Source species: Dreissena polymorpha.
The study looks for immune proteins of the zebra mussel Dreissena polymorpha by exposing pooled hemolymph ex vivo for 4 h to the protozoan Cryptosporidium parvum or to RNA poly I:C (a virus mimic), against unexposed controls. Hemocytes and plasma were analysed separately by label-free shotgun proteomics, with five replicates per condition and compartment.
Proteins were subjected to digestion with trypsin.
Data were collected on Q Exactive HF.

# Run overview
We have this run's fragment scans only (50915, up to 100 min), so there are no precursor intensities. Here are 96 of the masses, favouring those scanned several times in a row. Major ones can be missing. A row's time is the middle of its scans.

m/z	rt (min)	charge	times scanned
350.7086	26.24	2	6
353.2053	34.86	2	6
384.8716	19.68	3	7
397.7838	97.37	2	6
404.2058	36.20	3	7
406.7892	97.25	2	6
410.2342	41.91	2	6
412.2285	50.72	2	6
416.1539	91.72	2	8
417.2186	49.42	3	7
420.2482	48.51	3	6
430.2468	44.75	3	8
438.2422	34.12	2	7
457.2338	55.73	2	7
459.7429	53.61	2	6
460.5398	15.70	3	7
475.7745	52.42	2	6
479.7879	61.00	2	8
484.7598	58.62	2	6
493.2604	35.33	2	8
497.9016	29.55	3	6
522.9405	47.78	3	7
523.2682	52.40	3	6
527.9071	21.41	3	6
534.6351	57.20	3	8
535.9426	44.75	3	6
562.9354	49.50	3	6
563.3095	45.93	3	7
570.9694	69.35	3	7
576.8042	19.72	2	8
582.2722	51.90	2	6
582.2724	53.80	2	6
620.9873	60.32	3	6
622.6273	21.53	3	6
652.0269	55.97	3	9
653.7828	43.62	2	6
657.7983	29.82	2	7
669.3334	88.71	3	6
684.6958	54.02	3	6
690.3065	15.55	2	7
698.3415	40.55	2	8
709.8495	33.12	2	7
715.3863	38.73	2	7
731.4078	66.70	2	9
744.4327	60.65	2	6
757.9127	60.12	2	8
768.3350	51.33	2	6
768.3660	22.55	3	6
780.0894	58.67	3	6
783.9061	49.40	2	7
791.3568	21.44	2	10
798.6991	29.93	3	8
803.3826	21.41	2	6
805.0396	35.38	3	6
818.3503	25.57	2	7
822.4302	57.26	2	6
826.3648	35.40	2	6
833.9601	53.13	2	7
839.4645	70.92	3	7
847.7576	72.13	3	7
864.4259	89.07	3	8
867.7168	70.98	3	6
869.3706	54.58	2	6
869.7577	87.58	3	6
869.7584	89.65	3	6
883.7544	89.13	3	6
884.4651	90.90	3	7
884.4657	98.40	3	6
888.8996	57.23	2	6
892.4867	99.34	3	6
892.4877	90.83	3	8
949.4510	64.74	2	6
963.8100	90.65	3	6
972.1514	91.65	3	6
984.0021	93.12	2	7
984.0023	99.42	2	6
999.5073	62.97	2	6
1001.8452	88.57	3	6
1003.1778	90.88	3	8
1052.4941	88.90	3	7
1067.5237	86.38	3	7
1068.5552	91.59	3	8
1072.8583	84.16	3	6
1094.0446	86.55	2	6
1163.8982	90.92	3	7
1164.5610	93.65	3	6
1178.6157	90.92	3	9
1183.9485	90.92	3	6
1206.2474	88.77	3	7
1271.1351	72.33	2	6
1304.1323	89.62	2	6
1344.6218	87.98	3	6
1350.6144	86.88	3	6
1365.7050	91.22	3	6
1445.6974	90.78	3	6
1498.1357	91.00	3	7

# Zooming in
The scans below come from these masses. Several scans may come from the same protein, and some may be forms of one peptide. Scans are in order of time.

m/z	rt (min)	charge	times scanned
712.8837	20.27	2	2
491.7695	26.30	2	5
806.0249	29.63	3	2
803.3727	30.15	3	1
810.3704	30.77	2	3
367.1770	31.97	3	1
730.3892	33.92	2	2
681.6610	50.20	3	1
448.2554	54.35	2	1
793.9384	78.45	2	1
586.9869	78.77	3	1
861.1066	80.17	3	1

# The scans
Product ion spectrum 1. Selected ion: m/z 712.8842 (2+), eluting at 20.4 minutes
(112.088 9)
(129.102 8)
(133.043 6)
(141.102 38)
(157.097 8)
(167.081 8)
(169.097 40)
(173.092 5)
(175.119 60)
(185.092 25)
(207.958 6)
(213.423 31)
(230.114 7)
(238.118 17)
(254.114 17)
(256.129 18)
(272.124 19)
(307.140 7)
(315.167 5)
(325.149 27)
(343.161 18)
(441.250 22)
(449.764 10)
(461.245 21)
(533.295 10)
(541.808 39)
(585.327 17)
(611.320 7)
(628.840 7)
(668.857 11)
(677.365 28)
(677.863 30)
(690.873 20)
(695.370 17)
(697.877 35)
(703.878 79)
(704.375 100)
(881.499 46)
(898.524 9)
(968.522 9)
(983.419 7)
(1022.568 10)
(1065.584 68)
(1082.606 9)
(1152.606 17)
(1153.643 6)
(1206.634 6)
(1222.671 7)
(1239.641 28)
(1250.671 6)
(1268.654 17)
Putative peptide: APSSPSPALRGQTR (high)
Source protein: Peptidoglycan-recognition protein (DPMN_056893, A0A9D4CSJ6)
Assigned peaks: y1+ (175.119) | y4+ (461.245) | y8+ (898.524) | y8++ (449.764) | y10+ (1082.606) | y10++ (541.808) | y11++ (585.327) | y12++ (628.840) | y13++ (677.365) | b2+ (169.097) | b3+ (256.129) | b4+ (343.161) | y8-NH3+ (881.499) | y8-NH3++ (441.250) | y9-NH3+ (968.522) | y10-NH3+ (1065.584) | y10-NH3++ (533.295) | y11-NH3+ (1152.606) | y12-NH3+ (1239.641) | y13-NH3++ (668.857) | b3-H2O+ (238.118) | b4-H2O+ (325.149) | a2+ (141.102) | a4+ (315.167) | parent-H2O++ (703.878) | parent-NH3++ (704.375) | int PS-CO (157.097) | int PS-H2O (167.081) | int PS (185.092) | int QT (230.114) | int PSS-H2O (254.114) | int PSS (272.124) | R-NH3 immonium (112.088) | y13++ isotope (677.863)

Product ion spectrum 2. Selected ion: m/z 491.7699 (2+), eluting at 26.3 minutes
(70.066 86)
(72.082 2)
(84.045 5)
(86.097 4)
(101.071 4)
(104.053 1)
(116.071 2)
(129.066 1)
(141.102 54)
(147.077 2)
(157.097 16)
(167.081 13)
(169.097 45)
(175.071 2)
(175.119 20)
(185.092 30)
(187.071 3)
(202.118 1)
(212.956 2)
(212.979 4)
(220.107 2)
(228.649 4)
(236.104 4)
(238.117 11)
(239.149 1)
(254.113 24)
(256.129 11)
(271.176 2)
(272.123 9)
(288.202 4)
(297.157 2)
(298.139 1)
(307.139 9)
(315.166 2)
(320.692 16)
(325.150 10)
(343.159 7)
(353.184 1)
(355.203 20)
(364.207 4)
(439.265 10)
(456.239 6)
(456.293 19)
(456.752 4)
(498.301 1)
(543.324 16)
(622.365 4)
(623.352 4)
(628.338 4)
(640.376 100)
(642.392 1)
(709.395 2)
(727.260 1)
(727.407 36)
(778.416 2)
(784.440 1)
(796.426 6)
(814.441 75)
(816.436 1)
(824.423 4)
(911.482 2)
Compared with scan 1, this peptide measures about 442.23 Da lighter. Shared peaks include that scan's b2+, b3+, b4+ and y1+. Moved by the same mass, divided by the ion's charge: scan 1's y8+ to 456.293 (y4+ here), y10+ to 640.376 (y6+ here), y10++ to 320.692 (y6++ here), y11++ to 364.207 (y7++ here).
Putative peptide: APSSPSPALR (high)
Source protein: Peptidoglycan-recognition protein (DPMN_056893, A0A9D4CSJ6)
Assigned peaks: y1+ (175.119) | y2+ (288.202) | y4+ (456.293) | y5+ (543.324) | y6+ (640.376) | y6++ (320.692) | y7+ (727.407) | y7++ (364.207) | y8+ (814.441) | b2+ (169.097) | b3+ (256.129) | b4+ (343.159) | y2-NH3+ (271.176) | y4-NH3+ (439.265) | y6-H2O+ (622.365) | y6-NH3+ (623.352) | y7-H2O+ (709.395) | y7-H2O++ (355.203) | y8-H2O+ (796.426) | b3-H2O+ (238.117) | b4-H2O+ (325.150) | a2+ (141.102) | a4+ (315.166) | int SS-CO (147.077) | int PS-CO (157.097) | int PS-H2O (167.081) | int SS (175.071) | int PS (185.092) | int PSS-H2O (254.113) | int PSS (272.123) | int PSPA (353.184) | P immonium (70.066) | L/I immonium (86.097)

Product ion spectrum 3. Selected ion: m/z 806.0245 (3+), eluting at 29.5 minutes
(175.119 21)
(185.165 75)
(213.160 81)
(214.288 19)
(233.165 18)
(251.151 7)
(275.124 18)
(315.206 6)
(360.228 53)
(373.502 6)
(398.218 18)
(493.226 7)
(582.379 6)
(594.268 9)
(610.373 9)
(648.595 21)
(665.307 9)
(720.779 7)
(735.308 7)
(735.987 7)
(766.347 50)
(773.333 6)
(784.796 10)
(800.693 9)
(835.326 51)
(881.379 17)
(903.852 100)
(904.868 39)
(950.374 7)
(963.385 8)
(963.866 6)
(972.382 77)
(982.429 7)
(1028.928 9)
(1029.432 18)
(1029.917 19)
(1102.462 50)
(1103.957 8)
Putative peptide: VIFIHHTETSSC[Carbamidomethyl]TDTATC[Carbamidomethyl]SAR with a sodium ion in place of a proton (+21.982 Da); the site is not settled (fairly high)
Source protein: Peptidoglycan-recognition protein (DPMN_056893, A0A9D4CSJ6)
Assigned peaks: y1+ (175.119) | y4+ (493.226) | y5+ (594.268) | y6+ (665.307) | y7+ (766.347) | y8+ (881.379) | y9+ (982.429) | y14++ (784.796) | y15++ (835.326) | y16++ (903.852) | y17++ (972.382) | y18++ (1028.928) | y19++ (1102.462) | y19+++ (735.308) | b2+ (213.160) | b3+ (360.228) | b5+ (610.373) | y17-H2O++ (963.385) | y17-NH3++ (963.866) | a2+ (185.165) | a5+ (582.379) | int IH (251.151) | int HH (275.124) | int FIH (398.218) | y18++ isotope (1029.432)

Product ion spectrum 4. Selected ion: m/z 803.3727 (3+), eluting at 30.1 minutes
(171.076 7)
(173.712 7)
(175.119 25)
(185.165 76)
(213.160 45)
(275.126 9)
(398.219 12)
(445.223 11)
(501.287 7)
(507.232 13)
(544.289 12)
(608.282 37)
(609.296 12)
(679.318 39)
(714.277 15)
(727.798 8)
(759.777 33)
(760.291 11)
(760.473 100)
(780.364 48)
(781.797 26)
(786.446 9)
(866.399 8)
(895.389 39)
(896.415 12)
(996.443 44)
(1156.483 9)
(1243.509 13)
Putative peptide: VIFIHHTETSSC[Carbamidomethyl]TDTATC[Propionamide]SAR (medium)
Source protein: Peptidoglycan-recognition protein (DPMN_056893, A0A9D4CSJ6), if the peptide is right
Assigned peaks: y1+ (175.119) | y4+ (507.232) | y5+ (608.282) | y6+ (679.318) | y7+ (780.364) | y8+ (895.389) | y9+ (996.443) | y10+ (1156.483) | y11+ (1243.509) | b2+ (213.160) | a2+ (185.165) | int HH (275.126) | int FIH (398.219)

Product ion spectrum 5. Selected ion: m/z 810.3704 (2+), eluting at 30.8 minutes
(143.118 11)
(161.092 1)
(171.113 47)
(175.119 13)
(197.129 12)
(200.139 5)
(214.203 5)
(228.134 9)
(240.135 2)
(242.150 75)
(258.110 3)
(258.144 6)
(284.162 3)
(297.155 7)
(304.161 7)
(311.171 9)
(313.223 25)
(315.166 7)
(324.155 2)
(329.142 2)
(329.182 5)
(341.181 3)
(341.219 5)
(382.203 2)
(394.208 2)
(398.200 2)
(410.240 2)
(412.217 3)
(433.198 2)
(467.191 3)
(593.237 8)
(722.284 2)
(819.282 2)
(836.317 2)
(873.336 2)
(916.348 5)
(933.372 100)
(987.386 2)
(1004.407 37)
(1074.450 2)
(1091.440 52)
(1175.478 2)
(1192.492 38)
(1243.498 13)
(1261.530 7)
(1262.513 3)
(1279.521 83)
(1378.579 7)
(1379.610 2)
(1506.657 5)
Putative peptide: IGAVSTSAPNEC[Carbamidomethyl]EER (medium)
Assigned peaks: y1+ (175.119) | y2+ (304.161) | y3+ (433.198) | y4+ (593.237) | y5+ (722.284) | y6+ (836.317) | y7+ (933.372) | y7++ (467.191) | y8+ (1004.407) | y9+ (1091.440) | y10+ (1192.492) | y11+ (1279.521) | y12+ (1378.579) | y14+ (1506.657) | b2+ (171.113) | b3+ (242.150) | b4+ (341.219) | y6-NH3+ (819.282) | y7-NH3+ (916.348) | y8-NH3+ (987.386) | y10-NH3+ (1175.478) | y11-NH3+ (1262.513) | b5-H2O+ (410.240) | a2+ (143.118) | a4+ (313.223) | int GAV (228.134) | int AVS-H2O (240.135) | int AVS (258.144) | int GAVS (315.166)

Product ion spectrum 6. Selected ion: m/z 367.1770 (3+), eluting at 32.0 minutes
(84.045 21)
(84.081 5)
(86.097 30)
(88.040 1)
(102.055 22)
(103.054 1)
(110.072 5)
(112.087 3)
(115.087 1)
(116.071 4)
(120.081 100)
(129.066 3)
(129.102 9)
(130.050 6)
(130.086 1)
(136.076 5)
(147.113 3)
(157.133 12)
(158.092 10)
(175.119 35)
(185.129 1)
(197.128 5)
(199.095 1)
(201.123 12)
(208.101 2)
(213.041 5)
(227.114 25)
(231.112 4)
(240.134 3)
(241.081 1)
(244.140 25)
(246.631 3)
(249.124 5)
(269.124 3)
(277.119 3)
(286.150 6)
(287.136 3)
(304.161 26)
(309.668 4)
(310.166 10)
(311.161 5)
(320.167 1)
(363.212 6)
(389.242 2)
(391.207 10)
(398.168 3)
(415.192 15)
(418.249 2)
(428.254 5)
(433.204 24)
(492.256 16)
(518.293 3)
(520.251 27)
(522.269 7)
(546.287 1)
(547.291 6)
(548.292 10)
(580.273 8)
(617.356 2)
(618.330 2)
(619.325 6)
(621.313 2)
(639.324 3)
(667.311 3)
Putative peptide: SRFEFEER (high)
Source protein: a variant or close relative of C1q domain-containing protein (DPMN_133675, A0A9D4JF19)
Assigned peaks: y1+ (175.119) | y2+ (304.161) | y3+ (433.204) | y4+ (580.273) | b2+ (244.140) | b3+ (391.207) | b4+ (520.251) | y1-NH3+ (158.092) | y2-H2O+ (286.150) | y2-NH3+ (287.136) | y3-H2O+ (415.192) | y3-H2O++ (208.101) | b2-NH3+ (227.114) | a3+ (363.212) | a4+ (492.256) | int FE-CO (249.124) | int FE (277.119) | E-H2O immonium (84.045) | E immonium (102.055) | R-NH3 immonium (112.087) | F immonium (120.081)

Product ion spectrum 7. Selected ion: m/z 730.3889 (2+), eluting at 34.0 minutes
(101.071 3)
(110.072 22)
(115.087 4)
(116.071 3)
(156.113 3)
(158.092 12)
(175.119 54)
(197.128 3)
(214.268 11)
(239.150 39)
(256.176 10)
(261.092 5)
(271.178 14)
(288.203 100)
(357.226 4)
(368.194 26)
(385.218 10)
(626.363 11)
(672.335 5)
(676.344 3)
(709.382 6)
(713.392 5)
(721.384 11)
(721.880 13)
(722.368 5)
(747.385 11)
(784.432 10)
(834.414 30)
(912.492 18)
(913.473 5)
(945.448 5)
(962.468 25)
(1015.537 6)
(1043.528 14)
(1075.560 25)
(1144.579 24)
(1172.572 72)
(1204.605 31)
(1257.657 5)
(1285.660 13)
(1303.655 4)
Putative peptide: VREIQSAQMEIR (high)
Source protein: Peptidoglycan-recognition protein (DPMN_056893, A0A9D4CSJ6)
Assigned peaks: y1+ (175.119) | y2+ (288.203) | y5+ (676.344) | y6+ (747.385) | y7+ (834.414) | y8+ (962.468) | y9+ (1075.560) | y10+ (1204.605) | b2+ (256.176) | b3+ (385.218) | b5+ (626.363) | b6+ (713.392) | b7+ (784.432) | b8+ (912.492) | b9+ (1043.528) | b10+ (1172.572) | b11+ (1285.660) | y1-NH3+ (158.092) | y2-NH3+ (271.178) | y8-NH3+ (945.448) | y11-NH3++ (672.335) | b2-NH3+ (239.150) | b3-NH3+ (368.194) | a3+ (357.226) | a9+ (1015.537) | a10+ (1144.579) | a11+ (1257.657) | parent-H2O++ (721.384) | parent-NH3++ (721.880) | int ME (261.092) | Q immonium (101.071)

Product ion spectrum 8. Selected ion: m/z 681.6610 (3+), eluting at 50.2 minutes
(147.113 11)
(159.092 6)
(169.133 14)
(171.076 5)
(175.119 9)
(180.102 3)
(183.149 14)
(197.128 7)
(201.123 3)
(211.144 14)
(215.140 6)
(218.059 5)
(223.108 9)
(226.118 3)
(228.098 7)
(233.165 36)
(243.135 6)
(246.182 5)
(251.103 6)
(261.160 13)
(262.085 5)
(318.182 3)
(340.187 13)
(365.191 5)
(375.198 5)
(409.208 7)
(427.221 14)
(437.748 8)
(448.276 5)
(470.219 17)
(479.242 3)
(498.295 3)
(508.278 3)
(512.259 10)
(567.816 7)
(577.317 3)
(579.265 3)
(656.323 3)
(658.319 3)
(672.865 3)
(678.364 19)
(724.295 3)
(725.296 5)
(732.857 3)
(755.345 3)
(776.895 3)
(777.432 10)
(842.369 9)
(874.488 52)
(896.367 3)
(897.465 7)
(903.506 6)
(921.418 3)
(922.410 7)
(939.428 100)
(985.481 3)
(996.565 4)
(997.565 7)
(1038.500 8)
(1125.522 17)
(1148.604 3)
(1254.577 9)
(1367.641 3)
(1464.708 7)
Putative peptide: FLGC[Carbamidomethyl]TPLESVPSNEHAER (high)
Source protein: 26S proteasome non-ATPase regulatory subunit 13 (DPMN_040898, A0A9D4CXK3)
Assigned peaks: y1+ (175.119) | y3+ (375.198) | y4+ (512.259) | y6+ (755.345) | y7+ (842.369) | y8+ (939.428) | y8++ (470.219) | y9+ (1038.500) | y10+ (1125.522) | y11+ (1254.577) | y12+ (1367.641) | y13+ (1464.708) | y13++ (732.857) | b2+ (261.160) | b3+ (318.182) | b5+ (579.265) | y8-H2O+ (921.418) | y8-NH3+ (922.410) | a2+ (233.165) | int VP-CO (169.133) | int PL-CO (183.149) | int VP (197.128) | int PL (211.144) | int LE-CO (215.140) | int GC[Carbamidomethyl] (218.059) | int LE (243.135) | int C[Carbamidomethyl]T (262.085) | int PLE (340.187) | int PLES (427.221)

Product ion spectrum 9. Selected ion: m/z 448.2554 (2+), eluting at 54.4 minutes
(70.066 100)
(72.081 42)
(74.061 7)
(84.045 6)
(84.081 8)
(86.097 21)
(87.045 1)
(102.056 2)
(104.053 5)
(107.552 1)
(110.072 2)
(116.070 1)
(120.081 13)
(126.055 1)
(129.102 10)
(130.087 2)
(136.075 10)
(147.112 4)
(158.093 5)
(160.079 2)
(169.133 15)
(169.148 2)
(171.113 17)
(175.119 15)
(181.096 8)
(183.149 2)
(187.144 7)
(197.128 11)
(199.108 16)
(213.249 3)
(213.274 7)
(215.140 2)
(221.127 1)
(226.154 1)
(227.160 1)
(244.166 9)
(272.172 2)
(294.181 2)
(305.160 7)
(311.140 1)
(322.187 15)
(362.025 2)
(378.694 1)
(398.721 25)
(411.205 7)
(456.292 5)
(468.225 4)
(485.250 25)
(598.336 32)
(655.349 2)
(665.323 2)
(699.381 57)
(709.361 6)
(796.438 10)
Putative peptide: VPTIYFR (medium); alternatively VPTLYFR (very low)
The I/L forms fit the peaks equally well.
Source protein: C1q domain-containing protein (DPMN_133675, A0A9D4JF19)
Assigned peaks, assuming the first: y1+ (175.119) | y2+ (322.187) | y3+ (485.250) | y4+ (598.336) | y5+ (699.381) | y6+ (796.438) | y6++ (398.721) | b2+ (197.128) | y1-NH3+ (158.093) | y2-NH3+ (305.160) | y3-NH3+ (468.225) | a2+ (169.133) | int PT-CO (171.113) | int PT-H2O (181.096) | int TI-CO (187.144) | int PT (199.108) | int TI (215.140) | int YF (311.140) | P immonium (70.066) | V immonium (72.081) | T immonium (74.061) | L/I immonium (86.097) | F immonium (120.081) | Y immonium (136.075)

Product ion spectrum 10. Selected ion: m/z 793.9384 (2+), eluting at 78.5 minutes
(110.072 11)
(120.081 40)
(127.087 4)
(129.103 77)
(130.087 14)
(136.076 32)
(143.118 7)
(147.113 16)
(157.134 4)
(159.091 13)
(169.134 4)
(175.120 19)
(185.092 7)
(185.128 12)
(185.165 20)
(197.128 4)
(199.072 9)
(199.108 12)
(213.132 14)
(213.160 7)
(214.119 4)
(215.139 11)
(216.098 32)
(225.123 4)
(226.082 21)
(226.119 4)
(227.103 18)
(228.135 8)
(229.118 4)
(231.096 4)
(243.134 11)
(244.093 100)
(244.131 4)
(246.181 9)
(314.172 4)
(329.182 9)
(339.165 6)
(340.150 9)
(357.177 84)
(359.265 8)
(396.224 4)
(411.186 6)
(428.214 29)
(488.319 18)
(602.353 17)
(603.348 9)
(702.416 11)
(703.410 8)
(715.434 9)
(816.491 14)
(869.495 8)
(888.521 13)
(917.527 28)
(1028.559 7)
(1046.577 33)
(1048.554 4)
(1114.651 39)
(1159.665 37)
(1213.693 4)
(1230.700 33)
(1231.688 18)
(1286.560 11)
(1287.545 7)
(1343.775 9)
Putative peptide: NELALETTLNEIVK (high)
Source protein: C1q domain-containing protein (DPMN_133675, A0A9D4JF19)
Assigned peaks: y1+ (147.113) | y2+ (246.181) | y3+ (359.265) | y5+ (602.353) | y6+ (715.434) | y7+ (816.491) | y8+ (917.527) | y9+ (1046.577) | y10+ (1159.665) | y11+ (1230.700) | y12+ (1343.775) | b2+ (244.093) | b3+ (357.177) | b4+ (428.214) | y1-H2O+ (129.103) | y1-NH3+ (130.087) | y9-H2O+ (1028.559) | b2-H2O+ (226.082) | b3-H2O+ (339.165) | b3-NH3+ (340.150) | b4-NH3+ (411.186) | a2+ (216.098) | a3+ (329.182) | int LA-CO (157.134) | int LA (185.128) | int IV-CO (185.165) | int TL-H2O (197.128) | int IV (213.160) | int TL (215.139) | int EL-H2O (225.123) | int LN (228.135) | int ET (231.096) | int EL (243.134) | int ELA (314.172)

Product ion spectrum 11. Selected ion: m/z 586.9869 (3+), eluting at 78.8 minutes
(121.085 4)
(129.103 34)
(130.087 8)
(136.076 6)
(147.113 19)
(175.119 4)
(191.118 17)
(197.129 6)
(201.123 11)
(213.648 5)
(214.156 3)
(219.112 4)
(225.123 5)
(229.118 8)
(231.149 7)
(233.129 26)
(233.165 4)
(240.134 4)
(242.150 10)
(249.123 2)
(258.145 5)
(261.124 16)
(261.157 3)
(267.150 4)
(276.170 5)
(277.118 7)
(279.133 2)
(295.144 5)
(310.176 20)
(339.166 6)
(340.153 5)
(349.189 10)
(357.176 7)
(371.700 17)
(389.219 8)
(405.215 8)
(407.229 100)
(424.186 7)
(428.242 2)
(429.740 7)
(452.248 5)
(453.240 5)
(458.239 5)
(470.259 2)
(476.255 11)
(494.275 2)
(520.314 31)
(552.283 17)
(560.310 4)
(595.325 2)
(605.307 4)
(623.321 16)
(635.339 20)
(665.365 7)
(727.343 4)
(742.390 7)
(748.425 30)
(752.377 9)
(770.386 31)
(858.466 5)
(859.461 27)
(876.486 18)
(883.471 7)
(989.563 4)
Putative peptide: [Carbamyl]-ELEAQRLQEVSAKSK (very low)
Source protein: Intersectin 1 (SH3 domain protein) (DPMN_052598, A0A9D4HPG9), if the peptide is right
Assigned peaks: y1+ (147.113) | y5+ (520.314) | y7+ (748.425) | y8+ (876.486) | y9+ (989.563) | b6+ (770.386) | b7+ (883.471) | y1-H2O+ (129.103) | y1-NH3+ (130.087) | y8-NH3+ (859.461) | y8-H2O++ (429.740) | b6-H2O+ (752.377) | a2+ (258.145) | a6+ (742.390)

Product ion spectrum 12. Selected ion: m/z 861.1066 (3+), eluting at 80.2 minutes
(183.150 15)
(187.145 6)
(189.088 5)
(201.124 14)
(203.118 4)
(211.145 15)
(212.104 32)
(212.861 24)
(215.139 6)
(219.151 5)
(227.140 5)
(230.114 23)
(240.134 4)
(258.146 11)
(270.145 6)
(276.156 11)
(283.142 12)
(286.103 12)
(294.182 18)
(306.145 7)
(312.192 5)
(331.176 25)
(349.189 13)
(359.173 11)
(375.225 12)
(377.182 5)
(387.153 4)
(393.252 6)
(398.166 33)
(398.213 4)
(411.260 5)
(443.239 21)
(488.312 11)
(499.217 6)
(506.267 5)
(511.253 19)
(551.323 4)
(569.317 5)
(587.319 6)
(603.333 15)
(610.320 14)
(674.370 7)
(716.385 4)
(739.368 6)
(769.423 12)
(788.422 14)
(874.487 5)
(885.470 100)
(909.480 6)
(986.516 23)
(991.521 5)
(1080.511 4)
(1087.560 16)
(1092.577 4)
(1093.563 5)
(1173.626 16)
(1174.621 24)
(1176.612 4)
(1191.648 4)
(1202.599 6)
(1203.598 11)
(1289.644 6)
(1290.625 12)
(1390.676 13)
Putative peptide: no confident match

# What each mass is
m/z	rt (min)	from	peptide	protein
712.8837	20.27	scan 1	APSSPSPALRGQTR	Peptidoglycan-recognition protein (A0A9D4CSJ6)
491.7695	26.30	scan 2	APSSPSPALR	Peptidoglycan-recognition protein (A0A9D4CSJ6)
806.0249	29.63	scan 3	VIFIHHTETSSC[Carbamidomethyl]TDTATC[Carbamidomethyl]SAR plus a sodium ion in place of a proton (+21.982 Da), site not determined	Peptidoglycan-recognition protein (A0A9D4CSJ6)
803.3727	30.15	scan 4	VIFIHHTETSSC[Carbamidomethyl]TDTATC[Propionamide]SAR (uncertain)	Peptidoglycan-recognition protein (A0A9D4CSJ6), if the peptide is right
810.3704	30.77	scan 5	IGAVSTSAPNEC[Carbamidomethyl]EER (uncertain)	-
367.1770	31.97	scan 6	SRFEFEER	a variant or close relative of C1q domain-containing protein (A0A9D4JF19)
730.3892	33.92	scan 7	VREIQSAQMEIR	Peptidoglycan-recognition protein (A0A9D4CSJ6)
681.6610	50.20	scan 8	FLGC[Carbamidomethyl]TPLESVPSNEHAER	26S proteasome non-ATPase regulatory subunit 13 (A0A9D4CXK3)
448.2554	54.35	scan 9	VPTIYFR (I or L uncertain)	C1q domain-containing protein (A0A9D4JF19)
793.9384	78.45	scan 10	NELALETTLNEIVK	C1q domain-containing protein (A0A9D4JF19)
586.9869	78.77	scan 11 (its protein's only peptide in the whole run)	[Carbamyl]-ELEAQRLQEVSAKSK (only a guess)	Intersectin 1 (SH3 domain protein) (A0A9D4HPG9), if the peptide is right (rests on one peptide)
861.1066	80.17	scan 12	unknown	-

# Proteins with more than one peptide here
- Scans 1, 2, 3 and 7: 4 peptides of Peptidoglycan-recognition protein (DPMN_056893, A0A9D4CSJ6). These scans cover residues 36-82 of its 190 residues. Scan 4 may belong here too.
- Scans 6, 9 and 10: 3 peptides of C1q domain-containing protein (DPMN_133675, A0A9D4JF19) or of its close relatives.